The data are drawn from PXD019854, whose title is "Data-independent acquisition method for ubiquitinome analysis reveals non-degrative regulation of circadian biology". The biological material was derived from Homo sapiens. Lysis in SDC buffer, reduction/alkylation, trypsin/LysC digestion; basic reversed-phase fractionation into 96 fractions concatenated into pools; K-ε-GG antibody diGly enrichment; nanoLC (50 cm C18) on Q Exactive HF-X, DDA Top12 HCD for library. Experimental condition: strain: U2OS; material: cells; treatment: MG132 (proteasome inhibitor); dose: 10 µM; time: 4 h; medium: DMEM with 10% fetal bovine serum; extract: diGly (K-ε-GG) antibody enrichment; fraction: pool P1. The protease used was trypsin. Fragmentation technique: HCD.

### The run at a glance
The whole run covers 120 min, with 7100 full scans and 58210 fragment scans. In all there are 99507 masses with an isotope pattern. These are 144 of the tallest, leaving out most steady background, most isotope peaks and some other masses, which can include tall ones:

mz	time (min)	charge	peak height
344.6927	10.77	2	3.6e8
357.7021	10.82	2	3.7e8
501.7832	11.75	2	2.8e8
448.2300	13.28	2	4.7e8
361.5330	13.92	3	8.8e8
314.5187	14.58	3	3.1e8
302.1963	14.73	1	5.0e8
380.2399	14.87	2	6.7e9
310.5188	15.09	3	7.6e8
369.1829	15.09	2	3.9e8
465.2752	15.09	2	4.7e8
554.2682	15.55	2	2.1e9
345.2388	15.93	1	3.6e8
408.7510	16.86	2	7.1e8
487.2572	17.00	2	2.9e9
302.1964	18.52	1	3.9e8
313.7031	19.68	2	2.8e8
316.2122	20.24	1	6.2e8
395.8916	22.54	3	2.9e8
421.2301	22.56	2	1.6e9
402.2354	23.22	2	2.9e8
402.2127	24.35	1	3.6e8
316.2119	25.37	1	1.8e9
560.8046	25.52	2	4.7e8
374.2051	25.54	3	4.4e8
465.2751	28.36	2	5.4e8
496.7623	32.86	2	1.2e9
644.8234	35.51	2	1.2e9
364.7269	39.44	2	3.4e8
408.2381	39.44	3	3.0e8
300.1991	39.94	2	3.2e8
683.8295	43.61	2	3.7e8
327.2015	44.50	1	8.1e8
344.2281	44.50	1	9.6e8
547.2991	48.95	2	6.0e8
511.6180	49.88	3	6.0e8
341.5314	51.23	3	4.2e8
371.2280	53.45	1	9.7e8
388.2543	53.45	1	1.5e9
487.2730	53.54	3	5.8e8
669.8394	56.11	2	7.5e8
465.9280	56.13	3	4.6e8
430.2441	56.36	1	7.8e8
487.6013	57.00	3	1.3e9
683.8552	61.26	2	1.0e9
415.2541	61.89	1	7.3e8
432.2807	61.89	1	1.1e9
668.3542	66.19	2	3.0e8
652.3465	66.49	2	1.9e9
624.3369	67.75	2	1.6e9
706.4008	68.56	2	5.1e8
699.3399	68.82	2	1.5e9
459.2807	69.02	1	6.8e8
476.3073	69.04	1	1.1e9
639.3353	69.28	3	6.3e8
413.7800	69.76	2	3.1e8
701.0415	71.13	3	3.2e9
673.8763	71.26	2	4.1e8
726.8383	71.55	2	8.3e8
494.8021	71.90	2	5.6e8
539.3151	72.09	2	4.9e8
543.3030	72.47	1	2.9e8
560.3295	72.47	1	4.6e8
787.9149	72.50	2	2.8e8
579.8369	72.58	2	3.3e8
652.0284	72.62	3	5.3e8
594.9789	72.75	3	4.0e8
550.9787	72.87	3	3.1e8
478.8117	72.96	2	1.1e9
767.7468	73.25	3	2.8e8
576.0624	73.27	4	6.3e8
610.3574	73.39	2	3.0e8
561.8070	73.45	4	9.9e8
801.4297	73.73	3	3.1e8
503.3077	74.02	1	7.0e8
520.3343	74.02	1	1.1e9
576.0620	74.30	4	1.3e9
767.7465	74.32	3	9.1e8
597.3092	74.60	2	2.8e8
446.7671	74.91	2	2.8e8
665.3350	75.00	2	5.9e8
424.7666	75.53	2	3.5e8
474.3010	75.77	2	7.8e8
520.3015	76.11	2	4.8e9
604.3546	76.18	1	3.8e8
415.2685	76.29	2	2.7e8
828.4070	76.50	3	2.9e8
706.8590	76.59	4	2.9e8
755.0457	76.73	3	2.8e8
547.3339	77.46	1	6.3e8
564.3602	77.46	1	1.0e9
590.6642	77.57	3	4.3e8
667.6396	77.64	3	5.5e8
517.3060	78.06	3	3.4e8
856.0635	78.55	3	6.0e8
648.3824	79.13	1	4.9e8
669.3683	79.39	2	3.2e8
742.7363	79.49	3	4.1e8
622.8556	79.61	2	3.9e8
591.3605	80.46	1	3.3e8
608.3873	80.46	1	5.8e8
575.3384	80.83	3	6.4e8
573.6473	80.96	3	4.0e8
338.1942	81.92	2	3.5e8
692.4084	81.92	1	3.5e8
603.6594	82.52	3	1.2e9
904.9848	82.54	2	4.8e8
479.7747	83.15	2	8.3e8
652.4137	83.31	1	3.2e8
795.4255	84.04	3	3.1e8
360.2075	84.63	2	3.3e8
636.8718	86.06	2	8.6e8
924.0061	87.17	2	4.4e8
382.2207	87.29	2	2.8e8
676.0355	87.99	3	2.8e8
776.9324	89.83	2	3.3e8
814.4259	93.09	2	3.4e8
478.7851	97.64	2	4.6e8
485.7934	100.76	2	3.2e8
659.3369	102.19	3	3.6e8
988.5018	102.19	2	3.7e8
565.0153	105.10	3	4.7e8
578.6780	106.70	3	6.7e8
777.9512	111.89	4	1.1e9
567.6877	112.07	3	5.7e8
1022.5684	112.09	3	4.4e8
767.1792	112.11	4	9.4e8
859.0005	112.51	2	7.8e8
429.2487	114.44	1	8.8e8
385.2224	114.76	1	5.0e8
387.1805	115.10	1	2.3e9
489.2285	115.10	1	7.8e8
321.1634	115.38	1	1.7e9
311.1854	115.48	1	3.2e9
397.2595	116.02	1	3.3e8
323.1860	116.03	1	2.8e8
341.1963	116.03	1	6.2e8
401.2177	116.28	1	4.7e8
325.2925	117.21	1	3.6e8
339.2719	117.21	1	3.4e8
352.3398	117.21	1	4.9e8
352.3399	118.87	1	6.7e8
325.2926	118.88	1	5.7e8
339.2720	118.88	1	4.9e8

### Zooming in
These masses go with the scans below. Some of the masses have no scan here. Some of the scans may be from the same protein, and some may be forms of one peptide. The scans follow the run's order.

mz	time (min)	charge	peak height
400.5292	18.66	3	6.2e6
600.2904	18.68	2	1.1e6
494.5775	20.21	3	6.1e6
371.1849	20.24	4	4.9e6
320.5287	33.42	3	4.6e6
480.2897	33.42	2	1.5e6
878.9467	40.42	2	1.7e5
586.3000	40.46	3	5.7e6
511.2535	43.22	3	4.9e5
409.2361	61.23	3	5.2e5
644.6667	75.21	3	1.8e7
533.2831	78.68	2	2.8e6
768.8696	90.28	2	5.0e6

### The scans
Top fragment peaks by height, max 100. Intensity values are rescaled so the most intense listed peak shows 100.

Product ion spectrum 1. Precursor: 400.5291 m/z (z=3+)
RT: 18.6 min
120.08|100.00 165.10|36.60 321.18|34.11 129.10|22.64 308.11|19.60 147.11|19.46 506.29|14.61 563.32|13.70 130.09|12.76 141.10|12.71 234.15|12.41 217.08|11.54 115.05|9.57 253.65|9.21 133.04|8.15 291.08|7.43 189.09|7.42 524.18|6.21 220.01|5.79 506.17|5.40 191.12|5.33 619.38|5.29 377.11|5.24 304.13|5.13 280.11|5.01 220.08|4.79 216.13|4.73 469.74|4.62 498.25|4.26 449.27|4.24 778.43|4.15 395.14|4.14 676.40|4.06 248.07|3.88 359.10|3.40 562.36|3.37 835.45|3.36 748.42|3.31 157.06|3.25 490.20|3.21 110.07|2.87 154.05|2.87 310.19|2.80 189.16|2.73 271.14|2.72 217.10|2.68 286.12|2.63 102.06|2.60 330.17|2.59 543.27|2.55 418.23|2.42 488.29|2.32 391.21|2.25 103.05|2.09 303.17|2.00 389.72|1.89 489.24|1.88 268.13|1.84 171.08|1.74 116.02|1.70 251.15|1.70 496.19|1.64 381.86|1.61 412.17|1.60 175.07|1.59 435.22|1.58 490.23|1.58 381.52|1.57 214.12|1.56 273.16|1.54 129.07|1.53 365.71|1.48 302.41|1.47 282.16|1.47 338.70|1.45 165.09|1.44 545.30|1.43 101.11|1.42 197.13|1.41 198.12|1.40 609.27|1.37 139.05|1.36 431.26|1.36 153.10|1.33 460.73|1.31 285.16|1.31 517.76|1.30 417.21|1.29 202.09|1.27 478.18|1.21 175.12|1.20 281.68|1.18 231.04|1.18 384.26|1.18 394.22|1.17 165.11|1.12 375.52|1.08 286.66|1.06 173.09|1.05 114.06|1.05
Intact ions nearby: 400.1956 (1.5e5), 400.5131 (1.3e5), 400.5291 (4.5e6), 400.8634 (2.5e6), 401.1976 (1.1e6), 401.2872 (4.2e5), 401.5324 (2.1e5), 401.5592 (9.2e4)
ID: FC(cam)SEIK(gg)SSK (almost certain)
Source protein: Selenide, water dikinase 2 (SEPHS2, Q99611)
Ion assignments: imm(K) 101.11, imm(E) 102.06, imm(F) 120.08, y1-H2O+ 129.10, y1-NH3+ 130.09, imm(C(cam)) 133.04, y1+ 147.11, SS-H2O internal 157.06, SS internal 175.07, SE-CO internal 189.09, y2-H2O+ 216.13, SE internal 217.08, C(cam)S-CO internal 220.08, y2+ 234.15, C(cam)S internal 248.07, y4-H2O++ 273.16, a2+ 280.11, y4++ 282.16, y3-H2O+ 303.17, b2+ 308.11, y3+ 321.18, SEI internal 330.17, y5++ 338.70, y6-H2O++ 394.22, b3+ 395.14, K(gg)SS internal 417.21, C(cam)SEI internal 490.20, a4+ 496.19, b4-H2O+ 506.17, y8-H2O++ 517.76, b4+ 524.18, y4+ 563.32, y5+ 676.40

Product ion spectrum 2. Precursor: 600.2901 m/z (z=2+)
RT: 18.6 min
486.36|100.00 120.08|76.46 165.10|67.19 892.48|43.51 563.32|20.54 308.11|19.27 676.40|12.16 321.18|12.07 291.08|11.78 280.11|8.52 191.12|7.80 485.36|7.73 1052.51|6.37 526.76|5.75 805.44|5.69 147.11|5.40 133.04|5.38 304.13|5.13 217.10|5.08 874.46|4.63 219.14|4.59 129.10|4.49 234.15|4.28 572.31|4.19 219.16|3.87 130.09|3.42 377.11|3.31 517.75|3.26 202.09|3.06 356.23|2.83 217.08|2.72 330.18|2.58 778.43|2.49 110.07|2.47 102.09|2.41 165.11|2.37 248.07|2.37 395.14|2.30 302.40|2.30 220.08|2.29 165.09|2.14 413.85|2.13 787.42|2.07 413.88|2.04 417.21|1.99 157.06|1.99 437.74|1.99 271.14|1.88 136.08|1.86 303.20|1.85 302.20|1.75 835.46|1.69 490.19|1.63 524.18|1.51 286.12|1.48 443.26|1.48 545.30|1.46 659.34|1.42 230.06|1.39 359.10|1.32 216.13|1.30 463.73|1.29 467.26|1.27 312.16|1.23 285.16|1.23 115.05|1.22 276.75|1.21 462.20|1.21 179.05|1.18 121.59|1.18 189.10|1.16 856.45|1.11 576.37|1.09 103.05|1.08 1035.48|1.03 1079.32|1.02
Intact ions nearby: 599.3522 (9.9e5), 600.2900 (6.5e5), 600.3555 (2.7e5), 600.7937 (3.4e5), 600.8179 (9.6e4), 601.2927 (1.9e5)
The same neutral mass as scan 1, at another charge and at about the same time. Shared peaks include that scan's b2+, b3+, b4+, y1+, y2+, y3+, y4+ and y5+.
ID: FC(cam)SEIK(gg)SSK (almost certain)
Source protein: Selenide, water dikinase 2 (SEPHS2, Q99611)
Ion assignments: imm(F) 120.08, y1-H2O+ 129.10, y1-NH3+ 130.09, imm(C(cam)) 133.04, y1+ 147.11, y2-H2O+ 216.13, SE internal 217.08, C(cam)S-CO internal 220.08, C(cam)S-H2O internal 230.06, y2+ 234.15, C(cam)S internal 248.07, a2+ 280.11, b2+ 308.11, y3+ 321.18, K(gg)S internal 330.18, IK(gg) internal 356.23, C(cam)SE-H2O internal 359.10, C(cam)SE internal 377.11, b3+ 395.14, K(gg)SS internal 417.21, y7-H2O++ 437.74, IK(gg)S internal 443.26, C(cam)SEI internal 490.19, y8-H2O++ 517.75, b4+ 524.18, y8++ 526.76, y4-H2O+ 545.30, y4+ 563.32, SEIK(gg) internal 572.31, y5+ 676.40, y6+ 805.44, y7-H2O+ 874.46, y7+ 892.48, y8-NH3+ 1035.48, y8+ 1052.51

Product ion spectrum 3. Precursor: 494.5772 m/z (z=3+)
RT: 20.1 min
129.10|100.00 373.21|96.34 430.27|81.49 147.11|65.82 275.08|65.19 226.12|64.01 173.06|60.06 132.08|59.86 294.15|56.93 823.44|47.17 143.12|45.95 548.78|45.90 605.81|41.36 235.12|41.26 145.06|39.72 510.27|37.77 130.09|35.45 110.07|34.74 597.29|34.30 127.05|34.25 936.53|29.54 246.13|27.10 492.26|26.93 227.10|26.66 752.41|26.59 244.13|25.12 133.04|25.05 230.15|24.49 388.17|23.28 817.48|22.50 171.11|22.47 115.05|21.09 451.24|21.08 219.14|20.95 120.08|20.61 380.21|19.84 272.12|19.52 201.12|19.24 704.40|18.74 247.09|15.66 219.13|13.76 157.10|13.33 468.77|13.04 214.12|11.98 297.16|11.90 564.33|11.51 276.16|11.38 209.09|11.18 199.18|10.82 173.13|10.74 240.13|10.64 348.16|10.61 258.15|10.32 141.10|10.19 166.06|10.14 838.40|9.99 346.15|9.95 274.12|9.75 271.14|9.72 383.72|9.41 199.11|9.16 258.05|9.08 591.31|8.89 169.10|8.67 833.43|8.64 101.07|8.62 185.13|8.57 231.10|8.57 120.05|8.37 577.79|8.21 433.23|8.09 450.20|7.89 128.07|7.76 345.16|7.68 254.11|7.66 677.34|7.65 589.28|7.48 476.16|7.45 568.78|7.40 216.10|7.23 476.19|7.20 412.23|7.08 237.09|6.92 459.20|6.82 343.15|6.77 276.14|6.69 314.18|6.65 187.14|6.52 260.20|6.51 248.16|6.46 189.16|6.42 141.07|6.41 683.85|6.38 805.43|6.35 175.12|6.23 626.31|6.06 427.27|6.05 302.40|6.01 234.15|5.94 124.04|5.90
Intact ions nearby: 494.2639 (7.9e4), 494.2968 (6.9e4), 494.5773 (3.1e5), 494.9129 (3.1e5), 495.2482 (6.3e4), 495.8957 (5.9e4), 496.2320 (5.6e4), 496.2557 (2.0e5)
ID: DGVNC(cam)LAK(gg)HPEK (almost certain)
Source protein: DDB1- and CUL4-associated factor 13 (DCAF13, Q9NV06)
Ion assignments: imm(H) 110.07, y1-H2O+ 129.10, y1-NH3+ 130.09, imm(C(cam)) 133.04, a2+ 145.06, y1+ 147.11, b2+ 173.06, a3+ 244.13, b3-H2O+ 254.11, y2-H2O+ 258.15, GVN internal 271.14, b3+ 272.12, y2+ 276.16, C(cam)LA internal 345.16, y3+ 373.21, NC(cam)L internal 388.17, y6++ 412.23, LAK(gg) internal 427.27, AK(gg)H internal 451.24, NC(cam)LA internal 459.20, y7++ 468.77, y4-H2O+ 492.26, y4+ 510.27, y8++ 548.78, LAK(gg)H internal 564.33, y9-NH3++ 597.29, y9++ 605.81, y11++ 683.85, y5+ 752.41, y6-H2O+ 805.43, y6+ 823.44, y7+ 936.53

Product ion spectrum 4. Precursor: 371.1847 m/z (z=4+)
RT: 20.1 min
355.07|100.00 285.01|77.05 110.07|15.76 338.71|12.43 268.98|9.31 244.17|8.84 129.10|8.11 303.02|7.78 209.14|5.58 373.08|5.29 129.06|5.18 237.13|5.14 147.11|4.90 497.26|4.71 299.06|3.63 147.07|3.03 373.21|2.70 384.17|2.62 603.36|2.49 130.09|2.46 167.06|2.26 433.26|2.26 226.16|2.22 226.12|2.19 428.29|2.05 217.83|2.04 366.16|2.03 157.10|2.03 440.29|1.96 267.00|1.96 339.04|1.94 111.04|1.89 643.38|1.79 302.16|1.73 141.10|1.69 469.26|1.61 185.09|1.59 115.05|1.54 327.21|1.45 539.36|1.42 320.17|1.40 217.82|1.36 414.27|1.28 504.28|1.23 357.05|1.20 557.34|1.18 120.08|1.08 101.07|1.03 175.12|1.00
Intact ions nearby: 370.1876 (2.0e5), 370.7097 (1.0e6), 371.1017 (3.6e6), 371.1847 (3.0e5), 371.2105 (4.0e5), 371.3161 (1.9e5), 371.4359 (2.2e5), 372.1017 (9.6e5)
ID: DGVNC(cam)LAK(gg)HPEK (about even)
Source protein: DDB1- and CUL4-associated factor 13 (DCAF13, Q9NV06), if the peptide is right
Ion assignments: imm(H) 110.07, y1-H2O+ 129.10, y1-NH3+ 130.09, y1+ 147.11, y3+ 373.21

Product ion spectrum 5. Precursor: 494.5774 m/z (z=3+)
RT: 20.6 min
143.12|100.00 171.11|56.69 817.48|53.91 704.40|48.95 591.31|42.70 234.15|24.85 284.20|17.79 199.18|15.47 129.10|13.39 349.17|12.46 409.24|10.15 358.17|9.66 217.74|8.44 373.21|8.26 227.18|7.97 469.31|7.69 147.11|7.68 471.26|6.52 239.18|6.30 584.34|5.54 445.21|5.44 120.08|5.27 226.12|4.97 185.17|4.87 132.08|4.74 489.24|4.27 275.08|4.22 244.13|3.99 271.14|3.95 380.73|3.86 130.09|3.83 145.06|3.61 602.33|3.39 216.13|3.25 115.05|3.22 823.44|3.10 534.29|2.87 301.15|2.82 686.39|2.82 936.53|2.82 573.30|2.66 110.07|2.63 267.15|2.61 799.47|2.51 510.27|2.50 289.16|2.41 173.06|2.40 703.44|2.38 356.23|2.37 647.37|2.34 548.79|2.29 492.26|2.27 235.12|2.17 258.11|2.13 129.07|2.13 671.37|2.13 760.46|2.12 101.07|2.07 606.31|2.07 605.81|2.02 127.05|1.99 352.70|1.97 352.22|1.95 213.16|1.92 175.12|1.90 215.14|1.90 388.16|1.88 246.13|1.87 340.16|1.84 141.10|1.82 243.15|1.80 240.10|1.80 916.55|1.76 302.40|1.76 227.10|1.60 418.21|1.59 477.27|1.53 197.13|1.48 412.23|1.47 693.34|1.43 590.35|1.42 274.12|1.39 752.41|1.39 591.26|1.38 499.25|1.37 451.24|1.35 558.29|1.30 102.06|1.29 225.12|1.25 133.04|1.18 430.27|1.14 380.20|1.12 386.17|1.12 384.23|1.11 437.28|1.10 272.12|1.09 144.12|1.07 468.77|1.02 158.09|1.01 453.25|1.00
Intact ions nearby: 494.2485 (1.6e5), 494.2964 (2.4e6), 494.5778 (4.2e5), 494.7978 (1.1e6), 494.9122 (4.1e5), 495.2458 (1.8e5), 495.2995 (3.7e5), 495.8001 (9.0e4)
Same precursor as scan 3. Shared peaks include that scan's y4+, y5+, y6+, y6++, y7+, y7++, y8++ and y9++.
ID: DGVNC(cam)LAK(gg)HPEK (highly likely)
Source protein: DDB1- and CUL4-associated factor 13 (DCAF13, Q9NV06)
Ion assignments: imm(E) 102.06, imm(H) 110.07, y1-H2O+ 129.10, y1-NH3+ 130.09, imm(C(cam)) 133.04, a2+ 145.06, y1+ 147.11, b2+ 173.06, a3+ 244.13, b3+ 272.12, a4+ 358.17, y3+ 373.21, b4+ 386.17, y6++ 412.23, y7++ 468.77, y4-H2O+ 492.26, y4+ 510.27, y8++ 548.79, y9++ 605.81, y9++ M+1 606.31, y5+ 752.41, y6+ 823.44, y7+ 936.53

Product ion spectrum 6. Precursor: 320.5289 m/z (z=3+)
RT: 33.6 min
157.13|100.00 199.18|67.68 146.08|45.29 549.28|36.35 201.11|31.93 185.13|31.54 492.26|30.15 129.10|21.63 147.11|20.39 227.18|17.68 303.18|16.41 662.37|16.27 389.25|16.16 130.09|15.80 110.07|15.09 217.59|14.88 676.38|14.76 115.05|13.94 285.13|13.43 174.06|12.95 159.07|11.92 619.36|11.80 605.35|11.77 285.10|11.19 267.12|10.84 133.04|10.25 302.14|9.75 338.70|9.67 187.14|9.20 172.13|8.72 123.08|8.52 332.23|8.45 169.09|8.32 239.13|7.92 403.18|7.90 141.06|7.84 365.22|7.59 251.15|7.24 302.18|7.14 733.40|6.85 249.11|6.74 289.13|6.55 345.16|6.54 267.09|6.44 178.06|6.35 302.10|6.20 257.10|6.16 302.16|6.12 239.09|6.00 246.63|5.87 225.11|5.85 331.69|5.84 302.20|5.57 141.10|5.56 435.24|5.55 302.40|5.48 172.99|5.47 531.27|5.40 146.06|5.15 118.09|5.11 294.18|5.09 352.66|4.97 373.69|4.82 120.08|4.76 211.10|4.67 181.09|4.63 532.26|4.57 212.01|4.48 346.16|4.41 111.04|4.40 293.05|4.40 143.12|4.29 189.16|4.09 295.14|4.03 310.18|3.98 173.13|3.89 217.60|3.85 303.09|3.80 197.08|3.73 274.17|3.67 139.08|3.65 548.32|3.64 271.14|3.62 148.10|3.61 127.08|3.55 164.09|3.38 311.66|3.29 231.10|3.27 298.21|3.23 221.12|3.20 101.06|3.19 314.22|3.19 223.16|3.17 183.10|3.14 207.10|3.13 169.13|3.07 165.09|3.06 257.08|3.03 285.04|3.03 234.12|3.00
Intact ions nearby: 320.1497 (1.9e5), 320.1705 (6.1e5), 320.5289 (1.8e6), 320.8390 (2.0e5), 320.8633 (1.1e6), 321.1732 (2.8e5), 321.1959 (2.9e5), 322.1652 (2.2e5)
ID: LLALC(cam)K(gg)K (almost certain)
Source protein: Tubulin-specific chaperone D (TBCD, Q9BTW9)
Ion assignments: y1-H2O+ 129.10, y1-NH3+ 130.09, imm(C(cam)) 133.04, y1+ 147.11, a2+ 199.18, b2+ 227.18, b3+ 298.21, y4++ 331.69, ALC(cam) internal 345.16, y2+ 389.25, y3-H2O+ 531.27, y3-NH3+ 532.26, y3+ 549.28, y4+ 662.37, y5+ 733.40

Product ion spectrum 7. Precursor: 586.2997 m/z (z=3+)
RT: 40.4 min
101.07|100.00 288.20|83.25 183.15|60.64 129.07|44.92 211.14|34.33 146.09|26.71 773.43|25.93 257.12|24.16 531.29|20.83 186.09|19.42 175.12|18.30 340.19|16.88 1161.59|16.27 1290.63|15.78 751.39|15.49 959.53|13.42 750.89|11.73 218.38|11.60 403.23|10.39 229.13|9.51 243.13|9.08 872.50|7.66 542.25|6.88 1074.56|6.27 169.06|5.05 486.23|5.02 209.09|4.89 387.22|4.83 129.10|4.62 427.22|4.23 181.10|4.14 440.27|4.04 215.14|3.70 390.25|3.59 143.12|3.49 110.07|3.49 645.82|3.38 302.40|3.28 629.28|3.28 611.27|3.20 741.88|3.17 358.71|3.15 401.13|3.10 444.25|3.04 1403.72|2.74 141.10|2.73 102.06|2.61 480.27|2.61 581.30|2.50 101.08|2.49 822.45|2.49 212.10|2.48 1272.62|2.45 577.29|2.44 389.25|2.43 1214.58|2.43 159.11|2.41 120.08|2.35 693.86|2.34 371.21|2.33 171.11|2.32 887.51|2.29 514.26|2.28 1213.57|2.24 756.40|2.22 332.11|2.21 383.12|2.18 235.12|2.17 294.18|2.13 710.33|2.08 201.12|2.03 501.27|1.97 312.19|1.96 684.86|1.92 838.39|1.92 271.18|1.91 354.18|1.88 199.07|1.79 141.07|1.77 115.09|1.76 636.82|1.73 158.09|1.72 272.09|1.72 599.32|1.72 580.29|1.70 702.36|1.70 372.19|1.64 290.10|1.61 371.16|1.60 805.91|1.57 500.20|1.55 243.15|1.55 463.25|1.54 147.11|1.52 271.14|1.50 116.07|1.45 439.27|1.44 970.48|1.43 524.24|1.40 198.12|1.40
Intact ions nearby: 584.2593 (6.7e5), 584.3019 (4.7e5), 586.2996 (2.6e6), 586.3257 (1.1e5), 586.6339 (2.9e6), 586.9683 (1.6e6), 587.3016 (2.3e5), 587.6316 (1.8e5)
ID: AGQPLESDSVK(gg)QDIR (almost certain)
Source protein: TBC1 domain family member 24 (TBC1D24, Q9ULP9)
Ion assignments: a2+ 101.07, imm(E) 102.06, b2+ 129.07, y1-NH3+ 158.09, y1+ 175.12, PL-CO internal 183.15, GQ internal 186.09, PL internal 211.14, LE-CO internal 215.14, a3+ 229.13, LE internal 243.13, b3+ 257.12, y2-NH3+ 271.18, SDS-H2O internal 272.09, y2+ 288.20, SDS internal 290.10, ESD internal 332.11, PLE internal 340.19, b4+ 354.18, K(gg)Q internal 371.21, y5++ 387.22, y3+ 403.23, PLES internal 427.22, y7++ 480.27, K(gg)QD internal 486.23, y4-NH3+ 514.26, y4+ 531.29, PLESD internal 542.25, y9++ 581.30, K(gg)QDI internal 599.32, PLESDS internal 629.28, y10-H2O++ 636.82, y10++ 645.82, y11++ 702.36, y12-H2O++ 741.88, y12++ 750.89, y12++ M+1 751.39, y5-NH3+ 756.40, y5+ 773.43, y13-H2O++ 805.91, y6+ 872.50, y7+ 959.53, y8+ 1074.56, y9+ 1161.59, y10-H2O+ 1272.62, y10+ 1290.63, y11+ 1403.72

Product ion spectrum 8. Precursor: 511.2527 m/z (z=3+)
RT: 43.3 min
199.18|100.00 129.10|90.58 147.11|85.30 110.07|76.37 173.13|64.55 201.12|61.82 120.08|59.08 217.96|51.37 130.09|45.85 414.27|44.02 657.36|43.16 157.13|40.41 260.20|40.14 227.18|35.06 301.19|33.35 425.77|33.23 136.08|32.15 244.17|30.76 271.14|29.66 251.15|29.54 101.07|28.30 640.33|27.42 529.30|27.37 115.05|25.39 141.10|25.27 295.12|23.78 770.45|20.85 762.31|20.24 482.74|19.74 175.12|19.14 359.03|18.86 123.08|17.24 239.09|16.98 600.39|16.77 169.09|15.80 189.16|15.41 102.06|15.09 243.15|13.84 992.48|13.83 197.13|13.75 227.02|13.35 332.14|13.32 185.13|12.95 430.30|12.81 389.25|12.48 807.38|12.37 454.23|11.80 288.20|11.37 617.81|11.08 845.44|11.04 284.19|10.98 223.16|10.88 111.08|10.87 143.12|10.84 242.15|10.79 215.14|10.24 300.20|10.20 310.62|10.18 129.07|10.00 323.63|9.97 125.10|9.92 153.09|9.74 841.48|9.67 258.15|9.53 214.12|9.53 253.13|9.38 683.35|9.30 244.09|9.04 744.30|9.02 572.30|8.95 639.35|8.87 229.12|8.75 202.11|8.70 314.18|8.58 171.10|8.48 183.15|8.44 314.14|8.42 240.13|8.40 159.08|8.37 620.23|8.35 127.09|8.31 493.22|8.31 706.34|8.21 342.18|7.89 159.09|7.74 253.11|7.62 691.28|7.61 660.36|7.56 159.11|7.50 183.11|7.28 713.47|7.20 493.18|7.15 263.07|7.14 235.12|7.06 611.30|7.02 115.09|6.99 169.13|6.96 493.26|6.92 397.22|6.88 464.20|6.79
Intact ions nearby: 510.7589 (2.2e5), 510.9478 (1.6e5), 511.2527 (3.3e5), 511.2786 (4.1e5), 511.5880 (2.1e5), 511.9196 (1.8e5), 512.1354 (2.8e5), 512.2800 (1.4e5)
ID: DK(gg)M(ox)DAAIQDLGPK (almost certain)
Source protein: TBC1 domain family member 24 (TBC1D24, Q9ULP9)
Ion assignments: imm(Q) 101.07, y1-H2O+ 129.10, y1-NH3+ 130.09, y1+ 147.11, y2+ 244.17, b3++ 253.11, y3+ 301.19, b4++ 310.62, y4+ 414.27, b8-H2O++ 493.22, y5+ 529.30, b4+ 620.23, y6-H2O+ 639.35, y6-NH3+ 640.33, y6+ 657.36, b5+ 691.28, b6-H2O+ 744.30, b6+ 762.31, y7+ 770.45, y8+ 841.48

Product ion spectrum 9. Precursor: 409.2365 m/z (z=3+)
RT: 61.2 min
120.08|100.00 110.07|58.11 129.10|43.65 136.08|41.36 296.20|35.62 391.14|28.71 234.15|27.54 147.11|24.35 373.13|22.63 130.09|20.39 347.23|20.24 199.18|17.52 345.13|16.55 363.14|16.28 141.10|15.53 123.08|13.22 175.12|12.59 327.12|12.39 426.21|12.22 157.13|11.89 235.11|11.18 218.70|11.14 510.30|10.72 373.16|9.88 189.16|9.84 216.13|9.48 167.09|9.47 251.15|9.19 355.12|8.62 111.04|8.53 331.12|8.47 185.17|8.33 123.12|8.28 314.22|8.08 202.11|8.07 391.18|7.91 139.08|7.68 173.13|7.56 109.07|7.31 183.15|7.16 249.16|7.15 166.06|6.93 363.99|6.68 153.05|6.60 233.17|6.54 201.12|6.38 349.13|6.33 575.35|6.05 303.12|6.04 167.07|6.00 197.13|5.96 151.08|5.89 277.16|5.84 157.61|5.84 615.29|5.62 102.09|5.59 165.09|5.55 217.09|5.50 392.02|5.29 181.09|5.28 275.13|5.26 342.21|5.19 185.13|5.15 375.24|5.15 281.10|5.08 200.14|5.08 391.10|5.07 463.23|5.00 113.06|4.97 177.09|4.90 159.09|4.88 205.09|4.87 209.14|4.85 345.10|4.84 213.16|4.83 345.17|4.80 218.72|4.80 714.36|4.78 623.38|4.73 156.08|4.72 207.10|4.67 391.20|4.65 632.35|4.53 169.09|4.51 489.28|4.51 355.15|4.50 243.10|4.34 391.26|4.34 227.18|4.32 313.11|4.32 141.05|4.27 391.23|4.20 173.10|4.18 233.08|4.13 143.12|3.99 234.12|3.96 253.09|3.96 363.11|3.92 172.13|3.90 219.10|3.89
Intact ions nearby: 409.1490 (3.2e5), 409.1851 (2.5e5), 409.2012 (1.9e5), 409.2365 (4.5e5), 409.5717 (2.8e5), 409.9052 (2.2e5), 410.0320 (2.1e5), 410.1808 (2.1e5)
ID: K(gg)VFNLYLSK (almost certain)
Source protein: Zinc finger protein AEBP2 (AEBP2, Q6ZN18)
Ion assignments: imm(F) 120.08, y1-H2O+ 129.10, y1-NH3+ 130.09, imm(Y) 136.08, y1+ 147.11, y2-H2O+ 216.13, y2+ 234.15, a2+ 314.22, b2+ 342.21, y3+ 347.23, NLY internal 391.20, b3+ 489.28, y4+ 510.30, y5+ 623.38

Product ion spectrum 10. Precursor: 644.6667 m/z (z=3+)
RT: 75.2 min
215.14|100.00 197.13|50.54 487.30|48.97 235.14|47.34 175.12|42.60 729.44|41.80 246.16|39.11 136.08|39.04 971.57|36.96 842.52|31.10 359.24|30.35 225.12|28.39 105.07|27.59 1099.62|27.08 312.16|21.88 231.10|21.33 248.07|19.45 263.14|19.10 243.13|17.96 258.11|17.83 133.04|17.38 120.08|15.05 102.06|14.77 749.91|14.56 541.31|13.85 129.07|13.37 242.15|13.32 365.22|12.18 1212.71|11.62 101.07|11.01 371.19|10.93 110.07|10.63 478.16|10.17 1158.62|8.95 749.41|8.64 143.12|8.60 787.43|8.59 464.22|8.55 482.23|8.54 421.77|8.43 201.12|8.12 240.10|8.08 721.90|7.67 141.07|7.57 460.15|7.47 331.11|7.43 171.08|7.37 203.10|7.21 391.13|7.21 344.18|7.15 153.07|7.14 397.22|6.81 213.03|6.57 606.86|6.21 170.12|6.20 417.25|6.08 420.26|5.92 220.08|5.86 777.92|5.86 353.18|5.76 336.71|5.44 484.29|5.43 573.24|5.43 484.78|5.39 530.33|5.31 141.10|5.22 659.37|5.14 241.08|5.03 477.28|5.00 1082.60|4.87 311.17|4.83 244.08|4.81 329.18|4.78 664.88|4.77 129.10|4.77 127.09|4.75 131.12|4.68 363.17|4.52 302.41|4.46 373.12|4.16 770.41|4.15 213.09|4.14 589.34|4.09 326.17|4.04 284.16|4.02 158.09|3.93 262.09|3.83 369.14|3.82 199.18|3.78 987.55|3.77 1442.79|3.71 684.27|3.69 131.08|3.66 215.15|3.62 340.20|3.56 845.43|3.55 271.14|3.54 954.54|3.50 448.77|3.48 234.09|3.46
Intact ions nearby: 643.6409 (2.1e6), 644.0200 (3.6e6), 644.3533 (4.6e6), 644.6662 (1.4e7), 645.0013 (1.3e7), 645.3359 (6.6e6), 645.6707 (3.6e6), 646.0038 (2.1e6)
ID: ELSC(cam)TELQELK(gg)QLAR (almost certain)
Source protein: TBC1 domain family member 24 (TBC1D24, Q9ULP9)
Ion assignments: imm(Q) 101.07, a1+ 102.06, imm(C(cam)) 133.04, y1-NH3+ 158.09, y1+ 175.12, LS internal 201.12, TE-CO internal 203.10, TE-H2O internal 213.09, a2+ 215.14, SC(cam)-CO internal 220.08, b2-H2O+ 225.12, TE internal 231.10, C(cam)T-CO internal 234.09, QE-H2O internal 240.10, LQ internal 242.15, b2+ 243.13, C(cam)T-H2O internal 244.08, y2+ 246.16, SC(cam) internal 248.07, QE internal 258.11, C(cam)T internal 262.09, b3-H2O+ 312.16, TEL-H2O internal 326.17, TEL internal 344.18, ELQ-H2O internal 353.18, y3+ 359.24, y5++ 365.22, ELQ internal 371.19, C(cam)TE-H2O internal 373.12, C(cam)TE internal 391.13, y6++ 421.77, y7-H2O++ 477.28, SC(cam)TE internal 478.16, LK(gg)Q internal 484.29, y4+ 487.30, y8-H2O++ 541.31, b5-H2O+ 573.24, y9++ 606.86, y11++ 721.90, y5+ 729.44, y6+ 842.52, y13++ 845.43, y7-NH3+ 954.54, y7+ 971.57, y8-NH3+ 1082.60, y8+ 1099.62, y9+ 1212.71, y11+ 1442.79

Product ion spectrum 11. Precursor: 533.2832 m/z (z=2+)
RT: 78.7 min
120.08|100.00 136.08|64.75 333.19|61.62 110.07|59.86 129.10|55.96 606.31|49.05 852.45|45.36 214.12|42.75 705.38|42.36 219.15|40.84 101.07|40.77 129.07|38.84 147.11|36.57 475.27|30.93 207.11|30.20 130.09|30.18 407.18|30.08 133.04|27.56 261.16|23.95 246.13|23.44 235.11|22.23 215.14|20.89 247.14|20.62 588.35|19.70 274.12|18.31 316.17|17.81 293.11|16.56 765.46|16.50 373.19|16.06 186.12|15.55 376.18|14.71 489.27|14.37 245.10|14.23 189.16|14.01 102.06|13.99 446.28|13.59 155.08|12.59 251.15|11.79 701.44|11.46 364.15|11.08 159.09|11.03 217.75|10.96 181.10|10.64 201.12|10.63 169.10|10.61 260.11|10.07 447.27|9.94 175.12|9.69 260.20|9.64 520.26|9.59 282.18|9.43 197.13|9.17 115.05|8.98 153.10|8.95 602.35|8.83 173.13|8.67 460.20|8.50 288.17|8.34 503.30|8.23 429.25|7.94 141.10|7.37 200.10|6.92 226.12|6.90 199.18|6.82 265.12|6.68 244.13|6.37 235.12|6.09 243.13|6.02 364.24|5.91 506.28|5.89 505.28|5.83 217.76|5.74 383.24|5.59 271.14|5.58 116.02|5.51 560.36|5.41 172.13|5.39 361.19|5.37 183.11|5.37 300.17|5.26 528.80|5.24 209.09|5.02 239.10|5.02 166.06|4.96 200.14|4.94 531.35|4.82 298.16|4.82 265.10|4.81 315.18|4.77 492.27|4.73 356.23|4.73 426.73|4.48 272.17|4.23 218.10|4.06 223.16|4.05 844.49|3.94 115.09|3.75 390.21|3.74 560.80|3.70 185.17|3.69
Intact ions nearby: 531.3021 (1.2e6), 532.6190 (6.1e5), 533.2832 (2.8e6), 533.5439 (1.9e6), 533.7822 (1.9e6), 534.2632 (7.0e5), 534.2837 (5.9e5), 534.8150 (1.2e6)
ID: GGVFVC(cam)LWK (almost certain)
Source protein: Zinc finger protein AEBP2 (AEBP2, Q6ZN18)
Ion assignments: b2+ 115.05, imm(F) 120.08, y1-H2O+ 129.10, y1-NH3+ 130.09, imm(C(cam)) 133.04, y1+ 147.11, imm(W) 159.09, a3+ 186.12, b3+ 214.12, y2-H2O+ 315.18, y2-NH3+ 316.17, y2+ 333.19, b4+ 361.19, VC(cam)L internal 373.19, FVC(cam) internal 407.18, y6++ 426.73, y3-NH3+ 429.25, y3+ 446.28, C(cam)LW internal 460.20, FVC(cam)L internal 520.26, y4+ 606.31, y5+ 705.38, y6+ 852.45

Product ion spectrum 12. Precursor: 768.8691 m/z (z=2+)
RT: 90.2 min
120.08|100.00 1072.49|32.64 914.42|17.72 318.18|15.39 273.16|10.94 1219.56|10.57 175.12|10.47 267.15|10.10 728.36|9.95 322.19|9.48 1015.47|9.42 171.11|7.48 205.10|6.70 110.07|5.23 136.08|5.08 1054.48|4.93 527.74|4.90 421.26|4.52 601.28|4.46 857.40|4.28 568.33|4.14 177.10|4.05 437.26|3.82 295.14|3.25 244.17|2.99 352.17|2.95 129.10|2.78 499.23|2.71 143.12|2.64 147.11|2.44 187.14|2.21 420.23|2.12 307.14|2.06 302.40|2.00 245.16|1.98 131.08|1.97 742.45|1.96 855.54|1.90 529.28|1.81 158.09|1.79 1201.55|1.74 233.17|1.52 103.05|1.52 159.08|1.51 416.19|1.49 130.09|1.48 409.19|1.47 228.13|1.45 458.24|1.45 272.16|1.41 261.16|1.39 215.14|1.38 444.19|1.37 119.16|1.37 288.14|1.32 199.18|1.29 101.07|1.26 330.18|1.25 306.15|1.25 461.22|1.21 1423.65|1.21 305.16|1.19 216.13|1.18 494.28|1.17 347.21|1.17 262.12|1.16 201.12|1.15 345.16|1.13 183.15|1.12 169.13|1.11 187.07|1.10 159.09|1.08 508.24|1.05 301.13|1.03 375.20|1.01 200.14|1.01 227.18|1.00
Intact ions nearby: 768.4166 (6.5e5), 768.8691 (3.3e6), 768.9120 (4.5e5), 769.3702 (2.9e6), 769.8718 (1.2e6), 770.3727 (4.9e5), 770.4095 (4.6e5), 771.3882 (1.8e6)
ID: LGFFGTGEC(cam)FVFR (almost certain)
Source protein: TBC1 domain family member 24 (TBC1D24, Q9ULP9)
Ion assignments: imm(F) 120.08, GT-CO internal 131.08, a2+ 143.12, y1-NH3+ 158.09, GT internal 159.08, b2+ 171.11, y1+ 175.12, GF-CO internal 177.10, GE internal 187.07, GF internal 205.10, FF-CO internal 267.15, FGT-H2O internal 288.14, FF internal 295.14, y2-NH3+ 305.16, FGT internal 306.15, b3+ 318.18, y2+ 322.19, GFF internal 352.17, GFFG internal 409.19, y3+ 421.26, y8-H2O++ 499.23, y8++ 508.24, y9-H2O++ 527.74, y4+ 568.33, y10-H2O++ 601.28, y5+ 728.36, y6+ 857.40, y7+ 914.42, y8+ 1015.47, y9-H2O+ 1054.48, y9+ 1072.49, y10-H2O+ 1201.55, y10+ 1219.56, y12+ 1423.65

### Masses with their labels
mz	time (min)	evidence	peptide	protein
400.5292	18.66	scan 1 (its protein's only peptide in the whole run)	FC(cam)SEIK(gg)SSK	SEPHS2 (rests on one peptide)
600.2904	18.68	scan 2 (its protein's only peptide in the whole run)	FC(cam)SEIK(gg)SSK	SEPHS2 (rests on one peptide)
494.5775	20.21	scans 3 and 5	DGVNC(cam)LAK(gg)HPEK	DCAF13
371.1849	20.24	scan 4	DGVNC(cam)LAK(gg)HPEK (uncertain)	DCAF13, if the peptide is right
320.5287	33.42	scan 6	LLALC(cam)K(gg)K	TBCD
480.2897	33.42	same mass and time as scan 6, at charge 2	LLALC(cam)K(gg)K	TBCD
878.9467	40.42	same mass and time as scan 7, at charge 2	AGQPLESDSVK(gg)QDIR	TBC1D24
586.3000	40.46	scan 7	AGQPLESDSVK(gg)QDIR	TBC1D24
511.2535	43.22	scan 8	DK(gg)M(ox)DAAIQDLGPK	TBC1D24
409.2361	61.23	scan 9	K(gg)VFNLYLSK	AEBP2
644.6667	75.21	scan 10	ELSC(cam)TELQELK(gg)QLAR	TBC1D24
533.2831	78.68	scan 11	GGVFVC(cam)LWK	AEBP2
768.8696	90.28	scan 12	LGFFGTGEC(cam)FVFR	TBC1D24

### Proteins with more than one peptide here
- Scans 7, 8, 10 and 12: 4 peptides of TBC1 domain family member 24 (TBC1D24, Q9ULP9). These scans cover residues 13-40, 256-270 and 422-434 of its 559 residues.
- Scans 9 and 11: 2 peptides of Zinc finger protein AEBP2 (AEBP2, Q6ZN18). These scans cover residues 292-300 and 508-516 of its 517 residues.